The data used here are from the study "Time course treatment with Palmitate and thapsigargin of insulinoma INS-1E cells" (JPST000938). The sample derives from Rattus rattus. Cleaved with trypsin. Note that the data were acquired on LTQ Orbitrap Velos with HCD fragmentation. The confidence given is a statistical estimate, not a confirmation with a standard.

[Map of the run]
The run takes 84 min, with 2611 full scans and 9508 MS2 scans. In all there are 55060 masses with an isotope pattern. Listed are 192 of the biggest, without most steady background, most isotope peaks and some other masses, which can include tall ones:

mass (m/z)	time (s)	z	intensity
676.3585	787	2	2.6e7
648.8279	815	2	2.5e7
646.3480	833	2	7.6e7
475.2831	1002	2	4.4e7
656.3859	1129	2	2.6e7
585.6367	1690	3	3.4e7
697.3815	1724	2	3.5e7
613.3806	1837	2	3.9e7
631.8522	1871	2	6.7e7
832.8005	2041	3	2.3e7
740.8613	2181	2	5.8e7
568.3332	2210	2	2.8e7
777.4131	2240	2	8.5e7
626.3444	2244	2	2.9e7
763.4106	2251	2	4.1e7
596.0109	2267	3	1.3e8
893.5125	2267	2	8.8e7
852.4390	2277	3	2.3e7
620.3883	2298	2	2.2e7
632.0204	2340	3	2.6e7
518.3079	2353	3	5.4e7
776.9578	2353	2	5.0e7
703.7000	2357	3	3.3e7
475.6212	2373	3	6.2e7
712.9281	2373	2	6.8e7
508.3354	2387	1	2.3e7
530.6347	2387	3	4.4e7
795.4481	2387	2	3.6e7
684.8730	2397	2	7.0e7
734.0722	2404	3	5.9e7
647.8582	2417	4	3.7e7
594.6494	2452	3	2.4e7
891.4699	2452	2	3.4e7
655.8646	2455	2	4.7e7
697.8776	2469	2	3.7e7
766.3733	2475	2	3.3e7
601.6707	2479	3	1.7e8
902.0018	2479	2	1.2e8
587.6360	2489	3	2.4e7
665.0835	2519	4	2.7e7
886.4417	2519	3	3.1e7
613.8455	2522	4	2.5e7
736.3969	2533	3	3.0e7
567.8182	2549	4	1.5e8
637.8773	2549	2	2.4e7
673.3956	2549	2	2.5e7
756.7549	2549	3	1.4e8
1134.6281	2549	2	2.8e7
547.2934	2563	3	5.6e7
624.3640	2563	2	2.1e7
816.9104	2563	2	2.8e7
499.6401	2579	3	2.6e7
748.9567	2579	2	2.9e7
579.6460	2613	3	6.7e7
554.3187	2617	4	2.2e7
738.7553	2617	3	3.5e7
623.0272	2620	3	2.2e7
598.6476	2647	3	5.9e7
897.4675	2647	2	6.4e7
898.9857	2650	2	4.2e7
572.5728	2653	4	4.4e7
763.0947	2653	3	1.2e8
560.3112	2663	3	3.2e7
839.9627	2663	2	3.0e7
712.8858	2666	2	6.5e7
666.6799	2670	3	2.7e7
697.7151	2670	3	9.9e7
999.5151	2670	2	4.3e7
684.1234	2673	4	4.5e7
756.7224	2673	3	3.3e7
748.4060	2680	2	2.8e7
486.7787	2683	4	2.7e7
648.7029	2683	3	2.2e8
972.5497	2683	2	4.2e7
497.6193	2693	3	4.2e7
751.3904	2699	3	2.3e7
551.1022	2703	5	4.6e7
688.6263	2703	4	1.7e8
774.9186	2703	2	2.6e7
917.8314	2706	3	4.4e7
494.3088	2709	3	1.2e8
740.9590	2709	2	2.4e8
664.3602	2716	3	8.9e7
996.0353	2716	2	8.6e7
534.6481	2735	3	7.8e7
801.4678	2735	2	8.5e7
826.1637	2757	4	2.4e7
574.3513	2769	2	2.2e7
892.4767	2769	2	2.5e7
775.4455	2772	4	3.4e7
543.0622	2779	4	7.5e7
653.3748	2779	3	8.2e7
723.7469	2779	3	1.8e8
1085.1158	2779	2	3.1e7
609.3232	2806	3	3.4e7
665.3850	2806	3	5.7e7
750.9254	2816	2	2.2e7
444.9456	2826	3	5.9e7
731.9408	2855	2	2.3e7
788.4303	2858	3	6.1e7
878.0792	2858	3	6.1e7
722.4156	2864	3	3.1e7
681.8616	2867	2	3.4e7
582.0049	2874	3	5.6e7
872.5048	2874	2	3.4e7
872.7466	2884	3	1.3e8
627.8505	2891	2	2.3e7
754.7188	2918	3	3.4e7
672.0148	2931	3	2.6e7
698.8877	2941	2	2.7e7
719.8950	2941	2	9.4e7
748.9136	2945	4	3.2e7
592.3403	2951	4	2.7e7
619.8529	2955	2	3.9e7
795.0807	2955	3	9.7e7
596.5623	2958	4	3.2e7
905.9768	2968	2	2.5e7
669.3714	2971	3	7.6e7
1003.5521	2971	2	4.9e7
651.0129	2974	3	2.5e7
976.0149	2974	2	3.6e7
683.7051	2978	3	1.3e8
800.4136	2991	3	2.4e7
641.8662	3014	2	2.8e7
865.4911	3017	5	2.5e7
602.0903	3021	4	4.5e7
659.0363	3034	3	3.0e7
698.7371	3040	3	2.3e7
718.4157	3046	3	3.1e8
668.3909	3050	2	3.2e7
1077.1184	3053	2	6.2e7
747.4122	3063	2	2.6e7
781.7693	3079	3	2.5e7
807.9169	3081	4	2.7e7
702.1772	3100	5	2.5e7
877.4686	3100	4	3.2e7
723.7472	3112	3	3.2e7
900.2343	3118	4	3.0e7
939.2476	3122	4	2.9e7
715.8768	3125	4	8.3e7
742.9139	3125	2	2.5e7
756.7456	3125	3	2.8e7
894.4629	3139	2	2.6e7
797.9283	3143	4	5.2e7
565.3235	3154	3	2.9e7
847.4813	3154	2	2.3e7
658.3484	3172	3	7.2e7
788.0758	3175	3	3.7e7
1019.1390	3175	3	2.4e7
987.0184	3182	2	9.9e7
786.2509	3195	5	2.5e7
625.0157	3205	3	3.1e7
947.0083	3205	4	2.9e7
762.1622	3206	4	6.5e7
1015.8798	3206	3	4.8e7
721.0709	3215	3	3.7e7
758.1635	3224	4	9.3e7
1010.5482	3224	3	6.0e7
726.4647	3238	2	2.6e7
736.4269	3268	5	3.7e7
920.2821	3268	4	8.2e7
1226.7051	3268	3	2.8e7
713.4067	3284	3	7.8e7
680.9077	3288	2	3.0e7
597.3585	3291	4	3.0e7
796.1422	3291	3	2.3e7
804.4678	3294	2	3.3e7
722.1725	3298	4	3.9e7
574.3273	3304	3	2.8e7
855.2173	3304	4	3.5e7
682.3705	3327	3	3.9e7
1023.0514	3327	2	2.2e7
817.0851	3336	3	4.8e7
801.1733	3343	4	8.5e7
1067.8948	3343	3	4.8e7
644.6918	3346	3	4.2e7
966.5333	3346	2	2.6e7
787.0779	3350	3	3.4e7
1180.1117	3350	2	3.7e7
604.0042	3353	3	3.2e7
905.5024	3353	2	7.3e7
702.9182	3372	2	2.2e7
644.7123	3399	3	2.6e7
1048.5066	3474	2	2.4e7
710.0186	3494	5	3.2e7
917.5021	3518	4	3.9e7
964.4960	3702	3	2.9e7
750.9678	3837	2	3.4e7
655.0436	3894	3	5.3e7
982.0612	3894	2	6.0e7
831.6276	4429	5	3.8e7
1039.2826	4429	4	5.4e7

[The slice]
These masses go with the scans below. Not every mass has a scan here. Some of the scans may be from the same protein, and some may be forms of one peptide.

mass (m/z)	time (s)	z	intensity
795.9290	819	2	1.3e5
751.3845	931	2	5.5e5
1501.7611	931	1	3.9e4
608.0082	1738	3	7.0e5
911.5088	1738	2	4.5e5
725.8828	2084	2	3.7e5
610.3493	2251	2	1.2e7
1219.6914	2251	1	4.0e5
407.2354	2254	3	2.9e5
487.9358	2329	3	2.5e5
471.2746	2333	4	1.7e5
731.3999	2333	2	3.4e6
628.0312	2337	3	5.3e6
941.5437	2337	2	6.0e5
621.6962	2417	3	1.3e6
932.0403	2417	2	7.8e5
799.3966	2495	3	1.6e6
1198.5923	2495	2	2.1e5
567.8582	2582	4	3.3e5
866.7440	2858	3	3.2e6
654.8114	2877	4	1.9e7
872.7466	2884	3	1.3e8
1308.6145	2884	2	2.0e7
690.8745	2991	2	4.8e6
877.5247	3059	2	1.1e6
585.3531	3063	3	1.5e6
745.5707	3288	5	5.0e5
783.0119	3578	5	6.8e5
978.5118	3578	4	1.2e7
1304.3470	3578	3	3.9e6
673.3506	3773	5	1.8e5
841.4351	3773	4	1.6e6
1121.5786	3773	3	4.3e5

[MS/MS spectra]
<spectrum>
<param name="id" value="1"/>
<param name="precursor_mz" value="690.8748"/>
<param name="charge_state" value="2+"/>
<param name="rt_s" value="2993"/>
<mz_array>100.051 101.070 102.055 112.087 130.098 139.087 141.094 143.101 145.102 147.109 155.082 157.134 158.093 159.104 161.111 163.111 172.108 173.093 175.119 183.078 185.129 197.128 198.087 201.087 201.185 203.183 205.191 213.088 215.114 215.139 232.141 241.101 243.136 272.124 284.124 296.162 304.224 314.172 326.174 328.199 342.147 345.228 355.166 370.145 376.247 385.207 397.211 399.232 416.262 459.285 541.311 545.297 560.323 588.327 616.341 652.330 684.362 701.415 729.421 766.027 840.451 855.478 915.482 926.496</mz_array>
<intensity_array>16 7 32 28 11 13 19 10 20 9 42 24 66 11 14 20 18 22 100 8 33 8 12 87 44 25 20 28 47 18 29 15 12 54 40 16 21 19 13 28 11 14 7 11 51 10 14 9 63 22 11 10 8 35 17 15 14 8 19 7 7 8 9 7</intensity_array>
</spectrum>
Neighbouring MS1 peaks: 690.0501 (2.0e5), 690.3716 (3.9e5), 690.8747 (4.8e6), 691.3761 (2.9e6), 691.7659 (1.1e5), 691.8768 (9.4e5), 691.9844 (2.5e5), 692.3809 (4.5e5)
Fragment ions: {"175.119": "y1", "232.141": "y2", "345.228": "y3", "416.262": "y4", "545.297": "y5", "616.341": "y6", "729.421": "y7", "376.247": "b1", "652.330": "b3", "158.093": "y1-NH3", "215.114": "y2-NH3", "328.199": "y3-NH3", "399.232": "y4-NH3", "840.451": "y8-H2O", "459.285": "b2-CH4SO", "588.327": "b3-CH4SO", "701.415": "b4-CH4SO", "272.124": "int AEA", "296.162": "int EIA-H2O", "314.172": "int EIA", "385.207": "int IAEA", "102.055": "immonium E", "112.087": "immonium R-NH3"}
Peptide: [iTRAQ8plex]-AM[Oxidation]EIAEALGR [high, 99%]
Protein: UDP-glucuronosyltransferase 1A7 (Ugt1a7, Q64633, Rattus norvegicus) (or a close relative)

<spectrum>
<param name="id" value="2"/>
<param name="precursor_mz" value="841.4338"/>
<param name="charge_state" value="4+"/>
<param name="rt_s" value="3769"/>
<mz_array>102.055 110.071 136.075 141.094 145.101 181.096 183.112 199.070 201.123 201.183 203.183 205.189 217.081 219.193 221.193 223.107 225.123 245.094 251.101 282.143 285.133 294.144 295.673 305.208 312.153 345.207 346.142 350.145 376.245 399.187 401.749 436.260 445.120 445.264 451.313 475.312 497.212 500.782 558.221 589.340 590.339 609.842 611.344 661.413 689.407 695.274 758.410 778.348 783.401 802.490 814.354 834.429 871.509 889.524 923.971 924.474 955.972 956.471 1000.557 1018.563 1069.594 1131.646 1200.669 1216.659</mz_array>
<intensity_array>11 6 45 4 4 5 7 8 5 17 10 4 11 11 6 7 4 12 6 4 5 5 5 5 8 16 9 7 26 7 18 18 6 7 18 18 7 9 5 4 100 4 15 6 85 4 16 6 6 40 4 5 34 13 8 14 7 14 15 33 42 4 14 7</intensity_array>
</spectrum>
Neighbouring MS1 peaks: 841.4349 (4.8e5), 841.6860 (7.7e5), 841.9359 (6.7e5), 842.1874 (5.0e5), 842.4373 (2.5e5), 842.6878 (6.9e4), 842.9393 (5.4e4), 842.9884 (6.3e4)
Fragment ions: {"451.313": "y1", "611.344": "y2", "758.410": "y3", "1069.594": "y6", "1216.659": "y7", "783.401": "y10++", "955.972": "y13++", "376.245": "b1", "475.312": "b2", "590.339": "b3", "689.407": "b4", "802.490": "b5", "889.524": "b6", "1018.563": "b7", "1131.646": "b8", "923.971": "y13-CH4SO++", "1000.557": "b7-H2O", "1200.669": "b9-H2O", "661.413": "a4", "183.112": "int LS-H2O", "199.070": "int SE-H2O", "201.123": "int LS", "217.081": "int SE", "223.107": "int SY-CO", "245.094": "int PM[Oxidation]", "251.101": "int SY", "285.133": "int HF", "346.142": "int PM[Oxidation]T", "350.145": "int PDH", "497.212": "int PDHF", "558.221": "int PM[Oxidation]TPD", "695.274": "int PM[Oxidation]TPDH", "102.055": "immonium E", "110.071": "immonium H", "136.075": "immonium Y", "305.208": "tag ion", "924.474": "y13-CH4SO++ 13C", "956.471": "y13++ 13C"}
Peptide: [iTRAQ8plex]-AVDVLSELSYAPM[Oxidation]TPDHFPTLFC[Carbamidomethyl]K[iTRAQ8plex] [high, 99%]
Protein: Pyruvate dehydrogenase phosphatase regulatory subunit, mitochondrial (Pdpr, A0A8I5ZQQ3, Rattus norvegicus)

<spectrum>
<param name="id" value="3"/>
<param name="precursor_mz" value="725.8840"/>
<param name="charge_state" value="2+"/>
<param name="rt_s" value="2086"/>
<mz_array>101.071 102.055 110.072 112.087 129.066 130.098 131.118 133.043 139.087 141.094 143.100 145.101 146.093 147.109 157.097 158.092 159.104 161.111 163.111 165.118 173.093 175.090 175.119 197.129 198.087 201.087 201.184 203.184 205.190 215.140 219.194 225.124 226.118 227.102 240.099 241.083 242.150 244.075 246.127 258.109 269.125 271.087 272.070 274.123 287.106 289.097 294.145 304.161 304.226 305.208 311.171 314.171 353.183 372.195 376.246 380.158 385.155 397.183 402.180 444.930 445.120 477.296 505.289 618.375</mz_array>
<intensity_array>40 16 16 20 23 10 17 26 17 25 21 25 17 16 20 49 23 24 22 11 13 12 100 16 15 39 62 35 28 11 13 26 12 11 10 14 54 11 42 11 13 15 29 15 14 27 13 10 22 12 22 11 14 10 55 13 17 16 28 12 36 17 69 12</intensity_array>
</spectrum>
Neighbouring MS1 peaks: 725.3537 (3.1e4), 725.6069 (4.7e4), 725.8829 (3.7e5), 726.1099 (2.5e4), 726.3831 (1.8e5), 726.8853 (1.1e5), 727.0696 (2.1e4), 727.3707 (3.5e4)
Fragment ions: {"175.119": "y1", "304.161": "y2", "376.246": "b1", "505.289": "b2", "618.375": "b3", "158.092": "y1-NH3", "477.296": "a2", "402.180": "int IQC[Carbamidomethyl]", "101.071": "immonium Q", "102.055": "immonium E", "112.087": "immonium R-NH3", "133.043": "immonium C(cam)", "305.208": "tag ion"}
Peptide: [iTRAQ8plex]-AEIQC[Carbamidomethyl]LQER [high, 99%]
Protein: A-kinase anchoring protein 9 (Akap9, A0A0G2K548, Rattus norvegicus)

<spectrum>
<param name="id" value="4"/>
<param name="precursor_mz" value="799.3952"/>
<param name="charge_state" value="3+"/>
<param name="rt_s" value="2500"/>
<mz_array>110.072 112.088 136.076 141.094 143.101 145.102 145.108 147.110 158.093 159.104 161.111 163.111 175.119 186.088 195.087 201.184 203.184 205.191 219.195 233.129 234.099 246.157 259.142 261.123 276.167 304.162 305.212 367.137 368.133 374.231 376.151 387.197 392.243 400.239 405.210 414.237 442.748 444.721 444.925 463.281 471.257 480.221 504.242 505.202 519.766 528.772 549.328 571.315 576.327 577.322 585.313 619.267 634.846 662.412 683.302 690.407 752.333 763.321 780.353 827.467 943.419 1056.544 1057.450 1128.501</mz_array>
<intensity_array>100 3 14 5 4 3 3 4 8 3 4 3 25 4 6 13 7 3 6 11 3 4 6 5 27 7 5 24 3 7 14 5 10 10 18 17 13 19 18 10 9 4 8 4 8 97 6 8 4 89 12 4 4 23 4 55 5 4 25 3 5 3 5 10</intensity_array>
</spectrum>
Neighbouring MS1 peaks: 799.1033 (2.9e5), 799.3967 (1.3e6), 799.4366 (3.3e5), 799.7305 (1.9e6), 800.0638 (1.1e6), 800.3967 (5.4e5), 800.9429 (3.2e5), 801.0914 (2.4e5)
Fragment ions: {"175.119": "y1", "276.167": "y2", "405.210": "y3", "683.302": "y5", "780.353": "y6", "943.419": "y7", "1057.450": "y8", "1128.501": "y9", "392.243": "b1", "463.281": "b2", "577.322": "b3", "690.407": "b4", "827.467": "b5", "414.237": "b5++", "442.748": "b6++", "471.257": "b7++", "1056.544": "b8", "528.772": "b8++", "585.313": "b9++", "634.846": "b10++", "158.093": "y1-NH3", "259.142": "y2-NH3", "387.197": "y3-H2O", "763.321": "y6-NH3", "519.766": "b8-H2O++", "549.328": "a3", "662.412": "a4", "186.088": "int AN", "195.087": "int HG", "233.129": "int YP-CO", "261.123": "int YP", "367.137": "int HGGD", "376.151": "int PYD", "110.072": "immonium H", "112.088": "immonium R-NH3", "136.076": "immonium Y", "305.212": "tag ion"}
Peptide: [iTRAQ8plex]-SANLHGGDLVANYPYDETR [high, 99%]
Protein: Carboxypeptidase E (Cpe, P15087, Rattus norvegicus)

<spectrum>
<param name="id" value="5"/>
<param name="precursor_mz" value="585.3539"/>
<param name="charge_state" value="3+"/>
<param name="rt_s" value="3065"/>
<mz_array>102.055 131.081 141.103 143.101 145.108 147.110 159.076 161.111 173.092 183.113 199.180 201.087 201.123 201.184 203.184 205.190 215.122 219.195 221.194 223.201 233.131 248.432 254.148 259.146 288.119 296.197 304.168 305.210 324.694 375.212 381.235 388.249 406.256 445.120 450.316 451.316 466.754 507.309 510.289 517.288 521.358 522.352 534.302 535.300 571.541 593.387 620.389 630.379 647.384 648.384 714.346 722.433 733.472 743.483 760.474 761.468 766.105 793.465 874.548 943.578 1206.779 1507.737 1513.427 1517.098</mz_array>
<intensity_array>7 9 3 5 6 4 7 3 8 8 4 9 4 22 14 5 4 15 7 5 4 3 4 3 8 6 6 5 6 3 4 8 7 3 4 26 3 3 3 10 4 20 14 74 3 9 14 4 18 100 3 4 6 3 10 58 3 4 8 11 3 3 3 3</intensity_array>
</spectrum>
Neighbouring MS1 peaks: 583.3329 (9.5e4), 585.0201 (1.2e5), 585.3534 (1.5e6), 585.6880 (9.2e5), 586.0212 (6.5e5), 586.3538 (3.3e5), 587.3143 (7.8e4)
Fragment ions: {"451.316": "y1", "522.352": "y2", "593.387": "y3", "722.433": "y4", "793.465": "y5", "406.256": "b1", "535.300": "b2", "648.384": "b3", "761.468": "b4", "874.548": "b5", "517.288": "b2-H2O", "630.379": "b3-H2O", "943.578": "b6-H2O", "507.309": "a2", "620.389": "a3", "733.472": "a4", "131.081": "int SA-CO", "159.076": "int SA", "173.092": "int AE-CO", "183.113": "int LS-H2O", "201.087": "int AE", "201.123": "int LS", "288.119": "int SAE", "102.055": "immonium E", "305.210": "tag ion"}
Peptide: [iTRAQ8plex]-TELLLSAEAAK[iTRAQ8plex] [high, 99%]
Protein: Early endosome antigen 1 (Eea1, A0A8I6AIN6, Rattus norvegicus)

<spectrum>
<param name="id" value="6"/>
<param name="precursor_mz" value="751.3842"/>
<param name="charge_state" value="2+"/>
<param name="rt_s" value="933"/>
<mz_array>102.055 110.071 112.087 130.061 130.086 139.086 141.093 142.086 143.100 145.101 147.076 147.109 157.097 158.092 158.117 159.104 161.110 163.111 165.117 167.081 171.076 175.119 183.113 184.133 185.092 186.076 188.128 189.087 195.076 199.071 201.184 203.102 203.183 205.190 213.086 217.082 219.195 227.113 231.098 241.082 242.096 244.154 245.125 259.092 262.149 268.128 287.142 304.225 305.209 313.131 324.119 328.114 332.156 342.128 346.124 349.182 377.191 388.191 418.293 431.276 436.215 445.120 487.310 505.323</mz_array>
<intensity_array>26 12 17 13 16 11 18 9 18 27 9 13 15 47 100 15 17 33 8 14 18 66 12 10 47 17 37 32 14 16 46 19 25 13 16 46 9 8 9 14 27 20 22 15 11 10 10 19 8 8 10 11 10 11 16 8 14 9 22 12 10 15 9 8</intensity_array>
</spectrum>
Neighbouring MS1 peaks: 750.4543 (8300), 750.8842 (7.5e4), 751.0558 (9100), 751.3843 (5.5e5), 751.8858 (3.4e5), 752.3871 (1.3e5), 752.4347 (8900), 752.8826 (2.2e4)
Fragment ions: {"175.119": "y1", "262.149": "y2", "349.182": "y3", "436.215": "y4", "418.293": "b1", "505.323": "b2", "158.092": "y1-NH3", "245.125": "y2-NH3", "332.156": "y3-NH3", "487.310": "b2-H2O", "102.055": "immonium E", "112.087": "immonium R-NH3", "305.209": "tag ion"}
Peptide: [iTRAQ8plex]-LSEETTTSSSR [high, 99%]
Protein: Pre-mRNA-splicing factor CWC22 homolog (LOC134479416, A0ABK0LKE9, Rattus norvegicus)

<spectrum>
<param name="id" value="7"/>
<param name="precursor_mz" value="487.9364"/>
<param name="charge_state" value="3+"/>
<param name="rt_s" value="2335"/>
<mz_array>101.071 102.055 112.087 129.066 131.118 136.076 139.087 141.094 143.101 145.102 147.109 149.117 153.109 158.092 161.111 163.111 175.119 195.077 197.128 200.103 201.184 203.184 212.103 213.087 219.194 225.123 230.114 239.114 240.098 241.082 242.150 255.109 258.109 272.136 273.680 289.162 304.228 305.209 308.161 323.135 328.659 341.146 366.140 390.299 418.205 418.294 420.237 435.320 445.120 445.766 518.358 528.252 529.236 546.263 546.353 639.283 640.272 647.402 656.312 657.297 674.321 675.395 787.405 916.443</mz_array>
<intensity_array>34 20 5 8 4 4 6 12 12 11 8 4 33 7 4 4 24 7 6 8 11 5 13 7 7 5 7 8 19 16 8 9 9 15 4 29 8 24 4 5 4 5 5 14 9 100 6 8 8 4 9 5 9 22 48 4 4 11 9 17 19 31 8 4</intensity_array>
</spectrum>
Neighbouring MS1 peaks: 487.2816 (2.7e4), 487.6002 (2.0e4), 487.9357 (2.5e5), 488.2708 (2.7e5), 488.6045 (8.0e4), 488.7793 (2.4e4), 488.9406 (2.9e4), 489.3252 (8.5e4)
Fragment ions: {"175.119": "y1", "289.162": "y2", "418.205": "y3", "546.263": "y4", "674.321": "y5", "787.405": "y6", "916.443": "y7", "418.294": "b1", "546.353": "b2", "675.395": "b3", "158.092": "y1-NH3", "272.136": "y2-NH3", "528.252": "y4-H2O", "529.236": "y4-NH3", "656.312": "y5-H2O", "657.297": "y5-NH3", "328.659": "y5-H2O++", "390.299": "a1", "518.358": "a2", "647.402": "a3", "230.114": "int QE-CO", "240.098": "int QE-H2O", "242.150": "int LQ", "258.109": "int QE", "101.071": "immonium Q", "102.055": "immonium E", "112.087": "immonium R-NH3", "305.209": "tag ion"}
Peptide: [iTRAQ8plex]-LQELQQENR [high, 99%]
Protein: A-kinase anchoring protein 9 (Akap9, A0A0G2K548, Rattus norvegicus)

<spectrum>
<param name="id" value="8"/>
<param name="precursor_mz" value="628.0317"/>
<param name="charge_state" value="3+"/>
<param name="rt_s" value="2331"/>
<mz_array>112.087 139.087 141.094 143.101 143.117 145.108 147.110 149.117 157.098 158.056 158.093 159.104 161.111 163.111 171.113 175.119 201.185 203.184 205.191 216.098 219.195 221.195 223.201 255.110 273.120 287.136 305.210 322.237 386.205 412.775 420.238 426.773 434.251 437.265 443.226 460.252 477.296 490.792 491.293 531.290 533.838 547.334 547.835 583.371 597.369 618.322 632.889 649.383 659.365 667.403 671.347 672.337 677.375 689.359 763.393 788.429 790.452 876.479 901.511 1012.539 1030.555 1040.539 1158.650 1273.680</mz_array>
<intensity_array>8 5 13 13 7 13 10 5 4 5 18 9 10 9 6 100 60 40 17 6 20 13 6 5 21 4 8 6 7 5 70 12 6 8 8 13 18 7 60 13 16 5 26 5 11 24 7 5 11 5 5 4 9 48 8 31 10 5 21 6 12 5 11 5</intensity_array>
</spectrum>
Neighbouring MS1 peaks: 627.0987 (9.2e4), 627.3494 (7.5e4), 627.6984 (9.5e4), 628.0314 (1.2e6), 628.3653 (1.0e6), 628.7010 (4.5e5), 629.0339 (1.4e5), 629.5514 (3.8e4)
Fragment ions: {"175.119": "y1", "460.252": "y4", "531.290": "y5", "618.322": "y6", "689.359": "y7", "788.429": "y8", "901.511": "y9", "1030.555": "y10", "420.238": "b1", "426.773": "b2++", "491.293": "b3++", "547.835": "b4++", "597.369": "b5++", "632.889": "b6++", "158.093": "y1-NH3", "273.120": "y2-NH3", "386.205": "y3-NH3", "443.226": "y4-NH3", "671.347": "y7-H2O", "672.337": "y7-NH3", "1012.539": "y10-H2O", "667.403": "b7-H2O++", "143.117": "int VA-CO", "171.113": "int VA", "216.098": "int SAG", "287.136": "int ASAG", "112.087": "immonium R-NH3", "305.210": "tag ion"}
Peptide: [iTRAQ8plex]-DK[iTRAQ8plex]ELVASAGLDR [high, 99%]
Protein: WD repeat-containing protein 48 (Wdr48, A6I3Y0, Rattus norvegicus)

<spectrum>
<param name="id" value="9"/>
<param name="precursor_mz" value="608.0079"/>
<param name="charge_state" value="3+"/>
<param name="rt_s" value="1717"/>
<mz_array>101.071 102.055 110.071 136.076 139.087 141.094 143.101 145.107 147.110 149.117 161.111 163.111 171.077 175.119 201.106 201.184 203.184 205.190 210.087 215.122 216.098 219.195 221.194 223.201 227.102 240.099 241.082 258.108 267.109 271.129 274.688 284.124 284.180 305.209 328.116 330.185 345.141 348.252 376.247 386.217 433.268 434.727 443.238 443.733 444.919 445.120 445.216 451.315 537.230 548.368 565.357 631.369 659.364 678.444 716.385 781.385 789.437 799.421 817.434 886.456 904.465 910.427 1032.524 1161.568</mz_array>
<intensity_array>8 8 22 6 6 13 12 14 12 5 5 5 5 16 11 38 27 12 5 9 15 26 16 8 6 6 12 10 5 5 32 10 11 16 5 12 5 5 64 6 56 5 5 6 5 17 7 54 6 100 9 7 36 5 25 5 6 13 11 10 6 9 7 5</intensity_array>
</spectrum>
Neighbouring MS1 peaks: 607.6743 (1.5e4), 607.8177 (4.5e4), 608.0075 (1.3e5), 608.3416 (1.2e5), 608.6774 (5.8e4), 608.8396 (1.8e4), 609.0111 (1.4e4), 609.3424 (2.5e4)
Fragment ions: {"451.315": "y1", "548.368": "y2", "274.688": "y2++", "376.247": "b1", "433.268": "b2", "659.364": "b4", "716.385": "b5", "817.434": "b6", "904.465": "b7", "1032.524": "b8", "1161.568": "b9", "799.421": "b6-H2O", "886.456": "b7-H2O", "348.252": "a1", "631.369": "a4", "789.437": "a6", "216.098": "int SQ", "227.102": "int PE", "240.099": "int QE-H2O", "258.108": "int QE", "284.124": "int GPE", "345.141": "int SQE", "101.071": "immonium Q", "102.055": "immonium E", "305.209": "tag ion"}
Peptide: [iTRAQ8plex]-AGPEGTSQEIPK[iTRAQ8plex] [high, 99%]
Protein: POP1 homolog, ribonuclease P/MRP subunit (Pop1, D4AE75, Rattus norvegicus)

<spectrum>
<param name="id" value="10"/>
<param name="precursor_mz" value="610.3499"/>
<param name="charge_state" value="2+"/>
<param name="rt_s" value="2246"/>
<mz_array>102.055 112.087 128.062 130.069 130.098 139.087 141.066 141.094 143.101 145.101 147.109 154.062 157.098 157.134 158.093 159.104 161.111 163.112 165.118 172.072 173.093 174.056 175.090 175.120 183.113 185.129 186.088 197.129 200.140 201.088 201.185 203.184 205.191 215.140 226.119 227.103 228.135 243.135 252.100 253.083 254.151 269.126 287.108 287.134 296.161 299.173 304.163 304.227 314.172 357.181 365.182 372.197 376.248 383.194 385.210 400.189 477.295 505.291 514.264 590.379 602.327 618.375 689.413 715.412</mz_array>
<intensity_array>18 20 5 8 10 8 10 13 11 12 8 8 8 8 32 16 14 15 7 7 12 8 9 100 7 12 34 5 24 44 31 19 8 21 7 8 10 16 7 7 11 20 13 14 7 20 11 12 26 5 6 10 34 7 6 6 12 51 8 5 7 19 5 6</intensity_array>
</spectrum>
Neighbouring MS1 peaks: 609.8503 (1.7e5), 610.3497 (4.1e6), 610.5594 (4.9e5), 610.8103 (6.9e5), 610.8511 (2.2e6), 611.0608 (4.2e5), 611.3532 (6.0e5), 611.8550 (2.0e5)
Fragment ions: {"175.120": "y1", "304.163": "y2", "602.327": "y5", "715.412": "y6", "376.248": "b1", "505.291": "b2", "618.375": "b3", "689.413": "b4", "158.093": "y1-NH3", "287.134": "y2-NH3", "514.264": "y4-NH3", "477.295": "a2", "590.379": "a3", "296.161": "int ELA-H2O", "299.173": "int LAN", "314.172": "int ELA", "357.181": "int NIE", "102.055": "immonium E", "112.087": "immonium R-NH3"}
Peptide: [iTRAQ8plex]-AELANIER [high, 99%]
Protein: STE20-like serine/threonine-protein kinase (Slk, O08815, Rattus norvegicus)

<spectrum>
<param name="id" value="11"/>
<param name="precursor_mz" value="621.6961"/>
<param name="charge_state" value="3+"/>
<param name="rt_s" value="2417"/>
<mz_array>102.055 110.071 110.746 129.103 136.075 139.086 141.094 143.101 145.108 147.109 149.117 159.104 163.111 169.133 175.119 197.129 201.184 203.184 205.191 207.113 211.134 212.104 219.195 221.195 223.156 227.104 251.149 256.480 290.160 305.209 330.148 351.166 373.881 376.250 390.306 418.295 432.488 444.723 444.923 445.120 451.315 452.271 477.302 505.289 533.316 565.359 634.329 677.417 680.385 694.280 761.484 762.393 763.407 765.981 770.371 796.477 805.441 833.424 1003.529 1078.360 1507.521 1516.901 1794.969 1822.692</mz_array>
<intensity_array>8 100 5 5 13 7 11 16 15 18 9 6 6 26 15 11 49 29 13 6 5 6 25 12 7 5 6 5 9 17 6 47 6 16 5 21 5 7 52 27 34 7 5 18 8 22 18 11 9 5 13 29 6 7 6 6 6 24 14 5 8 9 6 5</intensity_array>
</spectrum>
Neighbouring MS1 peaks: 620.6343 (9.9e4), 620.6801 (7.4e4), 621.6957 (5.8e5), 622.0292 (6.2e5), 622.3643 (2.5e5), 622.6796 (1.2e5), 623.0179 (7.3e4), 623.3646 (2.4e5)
Fragment ions: {"451.315": "y1", "565.359": "y2", "761.484": "y4", "376.250": "b1", "505.289": "b2", "634.329": "b3", "762.393": "b4", "833.424": "b5", "1003.529": "b7", "805.441": "a5", "102.055": "immonium E", "305.209": "tag ion", "763.407": "b4 13C"}
Peptide: [iTRAQ8plex]-AEEQALGVPVNK[iTRAQ8plex] [high, 99%]
Protein: Suppression of tumorigenicity 18 protein (St18, Q9QX27, Rattus norvegicus)

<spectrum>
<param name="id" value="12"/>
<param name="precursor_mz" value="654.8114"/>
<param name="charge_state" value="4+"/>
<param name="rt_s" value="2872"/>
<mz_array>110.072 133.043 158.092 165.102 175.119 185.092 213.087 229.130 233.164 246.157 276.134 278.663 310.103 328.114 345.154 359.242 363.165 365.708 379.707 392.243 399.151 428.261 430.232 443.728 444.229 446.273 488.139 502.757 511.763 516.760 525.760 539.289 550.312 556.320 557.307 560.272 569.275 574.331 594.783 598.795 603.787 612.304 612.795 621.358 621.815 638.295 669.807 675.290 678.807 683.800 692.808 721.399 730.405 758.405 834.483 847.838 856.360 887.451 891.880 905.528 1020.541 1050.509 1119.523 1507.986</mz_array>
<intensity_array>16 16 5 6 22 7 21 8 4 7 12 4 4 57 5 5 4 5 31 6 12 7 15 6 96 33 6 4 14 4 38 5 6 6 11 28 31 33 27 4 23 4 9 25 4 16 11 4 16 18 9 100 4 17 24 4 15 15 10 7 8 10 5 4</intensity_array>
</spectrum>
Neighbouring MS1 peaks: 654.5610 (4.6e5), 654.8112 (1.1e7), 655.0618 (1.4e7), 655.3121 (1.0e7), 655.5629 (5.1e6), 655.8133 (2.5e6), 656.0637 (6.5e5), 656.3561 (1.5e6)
Fragment ions: {"175.119": "y1", "246.157": "y2", "359.242": "y3", "446.273": "y4", "574.331": "y5", "721.399": "y6", "834.483": "y7", "905.528": "y8", "1020.541": "y9", "392.243": "b1", "550.312": "b3", "621.358": "b4", "758.405": "b5", "379.707": "b5++", "887.451": "b6", "444.229": "b6++", "1050.509": "b7", "525.760": "b7++", "569.275": "b8++", "612.795": "b9++", "692.808": "b10++", "856.360": "b13++", "891.880": "b14++", "158.092": "y1-NH3", "229.130": "y2-NH3", "428.261": "y4-H2O", "556.320": "y5-H2O", "557.307": "y5-NH3", "278.663": "y5-H2O++", "516.760": "b7-H2O++", "1119.523": "b8-H2O", "560.272": "b8-H2O++", "603.787": "b9-H2O++", "683.800": "b10-H2O++", "730.405": "a5", "185.092": "int PD-CO", "213.087": "int PD", "276.134": "int FQ", "328.114": "int PDD", "345.154": "int FQS-H2O", "363.165": "int FQS", "399.151": "int PDDA", "488.139": "int C[Carbamidomethyl]PDD", "110.072": "immonium H", "133.043": "immonium C(cam)"}
Peptide: [iTRAQ8plex]-SGTAHEYSSC[Carbamidomethyl]PDDAIFQSLAR [high, 99%]
Protein: Carboxypeptidase E (Cpe, P15087, Rattus norvegicus)

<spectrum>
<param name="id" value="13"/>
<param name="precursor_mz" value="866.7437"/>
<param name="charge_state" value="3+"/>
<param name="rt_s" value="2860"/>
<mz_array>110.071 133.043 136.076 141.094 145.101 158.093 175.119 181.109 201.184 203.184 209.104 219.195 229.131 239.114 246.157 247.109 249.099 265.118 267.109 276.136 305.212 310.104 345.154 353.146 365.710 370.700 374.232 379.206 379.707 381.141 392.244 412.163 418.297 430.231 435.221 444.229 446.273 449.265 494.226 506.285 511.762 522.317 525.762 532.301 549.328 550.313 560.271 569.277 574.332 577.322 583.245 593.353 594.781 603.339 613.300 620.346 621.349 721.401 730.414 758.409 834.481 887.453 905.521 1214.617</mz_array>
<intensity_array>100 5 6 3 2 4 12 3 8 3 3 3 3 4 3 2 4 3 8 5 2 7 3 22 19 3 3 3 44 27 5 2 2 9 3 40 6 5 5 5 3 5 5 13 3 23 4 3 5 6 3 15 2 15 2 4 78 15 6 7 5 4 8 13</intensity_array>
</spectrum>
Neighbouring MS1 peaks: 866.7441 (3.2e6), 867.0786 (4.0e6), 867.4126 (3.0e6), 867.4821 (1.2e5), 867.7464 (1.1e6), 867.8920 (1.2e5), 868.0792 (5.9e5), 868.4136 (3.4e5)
Fragment ions: {"175.119": "y1", "246.157": "y2", "446.273": "y4", "574.332": "y5", "721.401": "y6", "834.481": "y7", "905.521": "y8", "1214.617": "y11", "392.244": "b1", "449.265": "b2", "550.313": "b3", "621.349": "b4", "758.409": "b5", "379.707": "b5++", "887.453": "b6", "444.229": "b6++", "525.762": "b7++", "569.277": "b8++", "158.093": "y1-NH3", "229.131": "y2-NH3", "532.301": "b3-H2O", "603.339": "b4-H2O", "370.700": "b5-H2O++", "435.221": "b6-H2O++", "560.271": "b8-H2O++", "522.317": "a3", "593.353": "a4", "730.414": "a5", "181.109": "int AH-CO", "209.104": "int AH", "239.114": "int HE-CO", "249.099": "int HE-H2O", "267.109": "int HE", "276.136": "int FQ", "310.104": "int PD[Dehydrated]D", "381.141": "int PD[Dehydrated]DA", "494.226": "int PD[Dehydrated]DAI", "110.071": "immonium H", "133.043": "immonium C(cam)", "136.076": "immonium Y", "305.212": "tag ion"}
Peptide: [iTRAQ8plex]-SGTAHEYSSC[Carbamidomethyl]PD[Dehydrated]DAIFQSLAR [low, 40%] or [iTRAQ8plex]-SGTAHEYSSC[Carbamidomethyl]PDD[Dehydrated]AIFQSLAR [low, 40%] or other [very low, 20%]
Protein: Carboxypeptidase E (Cpe, P15087, Rattus norvegicus)

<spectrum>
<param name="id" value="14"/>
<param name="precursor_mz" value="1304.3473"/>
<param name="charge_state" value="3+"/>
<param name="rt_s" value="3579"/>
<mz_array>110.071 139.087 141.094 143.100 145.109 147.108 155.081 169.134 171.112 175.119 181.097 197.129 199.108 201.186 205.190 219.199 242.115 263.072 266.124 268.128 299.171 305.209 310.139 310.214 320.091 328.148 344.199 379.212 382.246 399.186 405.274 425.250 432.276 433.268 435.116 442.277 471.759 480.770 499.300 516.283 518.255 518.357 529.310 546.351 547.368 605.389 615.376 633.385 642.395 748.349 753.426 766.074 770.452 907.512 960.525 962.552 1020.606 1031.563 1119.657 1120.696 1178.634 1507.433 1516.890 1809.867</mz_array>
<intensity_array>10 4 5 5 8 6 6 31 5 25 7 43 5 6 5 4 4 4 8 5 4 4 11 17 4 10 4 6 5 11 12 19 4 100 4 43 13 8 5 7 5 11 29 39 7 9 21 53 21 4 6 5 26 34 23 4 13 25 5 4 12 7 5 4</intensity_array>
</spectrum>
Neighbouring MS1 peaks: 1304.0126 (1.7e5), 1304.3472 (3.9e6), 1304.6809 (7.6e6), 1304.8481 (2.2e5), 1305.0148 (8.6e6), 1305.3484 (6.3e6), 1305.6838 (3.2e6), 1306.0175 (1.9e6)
Fragment ions: {"175.119": "y1", "442.277": "y4", "529.310": "y5", "642.395": "y6", "770.452": "y7", "907.512": "y8", "1020.606": "y9", "1119.657": "y10", "433.268": "b1", "546.351": "b2", "633.385": "b3", "960.525": "b6", "1031.563": "b7", "1178.634": "b8", "425.250": "y4-NH3", "753.426": "y7-NH3", "615.376": "b3-H2O", "405.274": "a1", "518.357": "a2", "605.389": "a3", "155.081": "int PG", "169.134": "int PV-CO", "171.112": "int GL", "181.097": "int PT-H2O", "197.129": "int PV", "199.108": "int PT", "242.115": "int SPG", "263.072": "int DM[Oxidation]", "266.124": "int HQ", "299.171": "int LNA", "310.139": "int PTE-H2O", "310.214": "int PVL", "320.091": "int GDM[Oxidation]", "328.148": "int PTE", "344.199": "int FPV", "379.212": "int IHQ", "399.186": "int PTEA", "435.116": "int GDM[Oxidation]D", "110.071": "immonium H", "305.209": "tag ion"}
Peptide: [iTRAQ8plex]-QLSPTEAFPVLVGDM[Oxidation]DNSGSLNAQVIHQLSPGLR [fairly high, 90%]
Protein: Mitochondrial import receptor subunit TOM40 homolog (Tomm40, Q75Q40, Rattus norvegicus)

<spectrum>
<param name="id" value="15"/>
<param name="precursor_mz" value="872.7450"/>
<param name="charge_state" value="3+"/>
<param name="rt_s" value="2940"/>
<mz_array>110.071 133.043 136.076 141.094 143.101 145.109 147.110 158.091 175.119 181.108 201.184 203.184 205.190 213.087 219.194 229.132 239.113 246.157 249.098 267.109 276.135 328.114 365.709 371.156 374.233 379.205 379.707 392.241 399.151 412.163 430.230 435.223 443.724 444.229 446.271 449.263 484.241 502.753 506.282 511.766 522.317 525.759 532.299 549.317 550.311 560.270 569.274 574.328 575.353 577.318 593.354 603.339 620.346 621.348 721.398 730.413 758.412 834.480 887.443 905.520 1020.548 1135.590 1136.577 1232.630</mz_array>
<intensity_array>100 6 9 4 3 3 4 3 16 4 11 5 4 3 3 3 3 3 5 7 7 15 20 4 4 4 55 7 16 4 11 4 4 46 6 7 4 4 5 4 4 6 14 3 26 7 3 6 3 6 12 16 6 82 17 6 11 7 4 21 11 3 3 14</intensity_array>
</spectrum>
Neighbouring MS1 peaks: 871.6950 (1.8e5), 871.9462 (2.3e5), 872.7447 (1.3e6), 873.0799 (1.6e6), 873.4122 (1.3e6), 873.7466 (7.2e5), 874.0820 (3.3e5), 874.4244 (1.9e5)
The same neutral mass as scan 12, at another charge. The peaks in common include scan 12's y1, y2, y4, y5, y6, y7, y8 and y9.
Fragment ions: {"175.119": "y1", "246.157": "y2", "446.271": "y4", "574.328": "y5", "721.398": "y6", "834.480": "y7", "905.520": "y8", "1020.548": "y9", "1135.590": "y10", "1232.630": "y11", "392.241": "b1", "449.263": "b2", "550.311": "b3", "621.348": "b4", "758.412": "b5", "379.707": "b5++", "887.443": "b6", "444.229": "b6++", "525.759": "b7++", "569.274": "b8++", "158.091": "y1-NH3", "229.132": "y2-NH3", "532.299": "b3-H2O", "603.339": "b4-H2O", "435.223": "b6-H2O++", "560.270": "b8-H2O++", "522.317": "a3", "593.354": "a4", "730.413": "a5", "213.087": "int PD", "239.113": "int HE-CO", "249.098": "int HE-H2O", "267.109": "int HE", "276.135": "int FQ", "328.114": "int PDD", "399.151": "int PDDA", "110.071": "immonium H", "133.043": "immonium C(cam)", "136.076": "immonium Y", "1136.577": "y10 13C"}
Peptide: [iTRAQ8plex]-SGTAHEYSSC[Carbamidomethyl]PDDAIFQSLAR [high, 99%]
Protein: Carboxypeptidase E (Cpe, P15087, Rattus norvegicus)

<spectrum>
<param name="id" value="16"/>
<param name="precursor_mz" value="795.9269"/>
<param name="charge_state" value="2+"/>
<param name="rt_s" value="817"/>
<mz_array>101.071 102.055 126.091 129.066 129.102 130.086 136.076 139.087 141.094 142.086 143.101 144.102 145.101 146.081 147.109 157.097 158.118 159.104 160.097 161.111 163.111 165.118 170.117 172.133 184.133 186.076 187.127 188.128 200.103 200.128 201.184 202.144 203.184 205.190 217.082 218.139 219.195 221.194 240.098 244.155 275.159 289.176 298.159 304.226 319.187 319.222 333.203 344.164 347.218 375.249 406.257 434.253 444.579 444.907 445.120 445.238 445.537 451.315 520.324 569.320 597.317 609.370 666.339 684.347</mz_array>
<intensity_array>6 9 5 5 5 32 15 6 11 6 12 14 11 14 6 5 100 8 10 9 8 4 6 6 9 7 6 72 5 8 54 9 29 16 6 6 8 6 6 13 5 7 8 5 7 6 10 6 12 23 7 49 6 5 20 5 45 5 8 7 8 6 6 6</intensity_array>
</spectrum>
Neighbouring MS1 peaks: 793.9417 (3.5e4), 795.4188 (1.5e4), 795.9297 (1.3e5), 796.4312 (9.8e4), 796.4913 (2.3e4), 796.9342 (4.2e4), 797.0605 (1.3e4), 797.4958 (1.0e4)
Fragment ions: {"451.315": "y1", "434.253": "b1", "597.317": "b2", "684.347": "b3", "666.339": "b3-H2O", "406.257": "a1", "569.320": "a2", "102.055": "immonium E", "136.076": "immonium Y"}
Peptide: [iTRAQ8plex]-EYSNNDLK[iTRAQ8plex] [low, 55%] or [iTRAQ8plex]-EYSEQAQK[iTRAQ8plex] [very low, 5%] or other [low, 40%]

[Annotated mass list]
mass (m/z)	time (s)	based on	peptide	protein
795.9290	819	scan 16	[iTRAQ8plex]-EYSNNDLK[iTRAQ8plex] (uncertain)	-
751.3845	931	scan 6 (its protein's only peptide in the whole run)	[iTRAQ8plex]-LSEETTTSSSR	Pre-mRNA-splicing factor CWC22 homolog (A0ABK0LKE9) (rests on one peptide)
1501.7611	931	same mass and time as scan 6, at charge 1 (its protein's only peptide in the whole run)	[iTRAQ8plex]-LSEETTTSSSR	Pre-mRNA-splicing factor CWC22 homolog (A0ABK0LKE9) (rests on one peptide)
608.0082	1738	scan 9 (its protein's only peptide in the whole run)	[iTRAQ8plex]-AGPEGTSQEIPK[iTRAQ8plex]	Pop1 (rests on one peptide)
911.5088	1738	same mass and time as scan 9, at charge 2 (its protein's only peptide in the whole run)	[iTRAQ8plex]-AGPEGTSQEIPK[iTRAQ8plex]	Pop1 (rests on one peptide)
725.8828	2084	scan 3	[iTRAQ8plex]-AEIQC[Carbamidomethyl]LQER	Akap9
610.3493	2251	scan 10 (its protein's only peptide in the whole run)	[iTRAQ8plex]-AELANIER	Slk (rests on one peptide)
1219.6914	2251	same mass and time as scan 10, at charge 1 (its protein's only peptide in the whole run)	[iTRAQ8plex]-AELANIER	Slk (rests on one peptide)
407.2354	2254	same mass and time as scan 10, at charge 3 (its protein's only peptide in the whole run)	[iTRAQ8plex]-AELANIER	Slk (rests on one peptide)
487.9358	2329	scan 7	[iTRAQ8plex]-LQELQQENR	Akap9
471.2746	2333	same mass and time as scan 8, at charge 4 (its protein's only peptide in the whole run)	[iTRAQ8plex]-DK[iTRAQ8plex]ELVASAGLDR	Wdr48 (rests on one peptide)
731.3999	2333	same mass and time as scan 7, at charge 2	[iTRAQ8plex]-LQELQQENR	Akap9
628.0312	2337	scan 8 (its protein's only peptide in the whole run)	[iTRAQ8plex]-DK[iTRAQ8plex]ELVASAGLDR	Wdr48 (rests on one peptide)
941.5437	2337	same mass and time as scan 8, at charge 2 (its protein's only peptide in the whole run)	[iTRAQ8plex]-DK[iTRAQ8plex]ELVASAGLDR	Wdr48 (rests on one peptide)
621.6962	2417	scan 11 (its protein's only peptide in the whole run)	[iTRAQ8plex]-AEEQALGVPVNK[iTRAQ8plex]	St18 (rests on one peptide)
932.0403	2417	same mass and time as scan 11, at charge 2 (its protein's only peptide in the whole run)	[iTRAQ8plex]-AEEQALGVPVNK[iTRAQ8plex]	St18 (rests on one peptide)
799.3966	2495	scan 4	[iTRAQ8plex]-SANLHGGDLVANYPYDETR	Cpe
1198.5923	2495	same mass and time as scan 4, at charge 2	[iTRAQ8plex]-SANLHGGDLVANYPYDETR	Cpe
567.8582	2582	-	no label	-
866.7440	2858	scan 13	[iTRAQ8plex]-SGTAHEYSSC[Carbamidomethyl]PD[Dehydrated]DAIFQSLAR (site uncertain)	Cpe
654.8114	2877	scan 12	[iTRAQ8plex]-SGTAHEYSSC[Carbamidomethyl]PDDAIFQSLAR	Cpe
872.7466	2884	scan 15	[iTRAQ8plex]-SGTAHEYSSC[Carbamidomethyl]PDDAIFQSLAR	Cpe
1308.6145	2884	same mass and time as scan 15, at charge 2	[iTRAQ8plex]-SGTAHEYSSC[Carbamidomethyl]PDDAIFQSLAR	Cpe
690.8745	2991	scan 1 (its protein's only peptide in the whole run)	[iTRAQ8plex]-AM[Oxidation]EIAEALGR	Ugt1a7 (or a close relative) (rests on one peptide)
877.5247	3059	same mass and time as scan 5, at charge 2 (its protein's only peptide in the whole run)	[iTRAQ8plex]-TELLLSAEAAK[iTRAQ8plex]	Eea1 (rests on one peptide)
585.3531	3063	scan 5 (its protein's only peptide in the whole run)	[iTRAQ8plex]-TELLLSAEAAK[iTRAQ8plex]	Eea1 (rests on one peptide)
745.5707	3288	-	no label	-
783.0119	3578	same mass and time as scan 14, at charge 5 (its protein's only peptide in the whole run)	[iTRAQ8plex]-QLSPTEAFPVLVGDM[Oxidation]DNSGSLNAQVIHQLSPGLR	Tomm40 (rests on one peptide)
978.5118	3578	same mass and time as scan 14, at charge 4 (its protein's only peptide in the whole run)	[iTRAQ8plex]-QLSPTEAFPVLVGDM[Oxidation]DNSGSLNAQVIHQLSPGLR	Tomm40 (rests on one peptide)
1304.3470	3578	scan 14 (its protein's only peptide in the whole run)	[iTRAQ8plex]-QLSPTEAFPVLVGDM[Oxidation]DNSGSLNAQVIHQLSPGLR	Tomm40 (rests on one peptide)
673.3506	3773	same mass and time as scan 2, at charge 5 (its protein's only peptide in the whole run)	[iTRAQ8plex]-AVDVLSELSYAPM[Oxidation]TPDHFPTLFC[Carbamidomethyl]K[iTRAQ8plex]	Pdpr (rests on one peptide)
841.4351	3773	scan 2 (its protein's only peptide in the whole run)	[iTRAQ8plex]-AVDVLSELSYAPM[Oxidation]TPDHFPTLFC[Carbamidomethyl]K[iTRAQ8plex]	Pdpr (rests on one peptide)
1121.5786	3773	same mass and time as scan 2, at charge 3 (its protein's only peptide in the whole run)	[iTRAQ8plex]-AVDVLSELSYAPM[Oxidation]TPDHFPTLFC[Carbamidomethyl]K[iTRAQ8plex]	Pdpr (rests on one peptide)

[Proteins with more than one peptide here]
- Scans 3 and 7: 2 peptides of A-kinase anchoring protein 9 (Akap9, A0A0G2K548, Rattus norvegicus). These scans cover residues 1317-1325 and 2209-2217 of its 3847 residues.
- Scans 4, 12, 13 and 15: 2 peptides of Carboxypeptidase E (Cpe, P15087, Rattus norvegicus). These scans cover residues 244-283 of its 476 residues.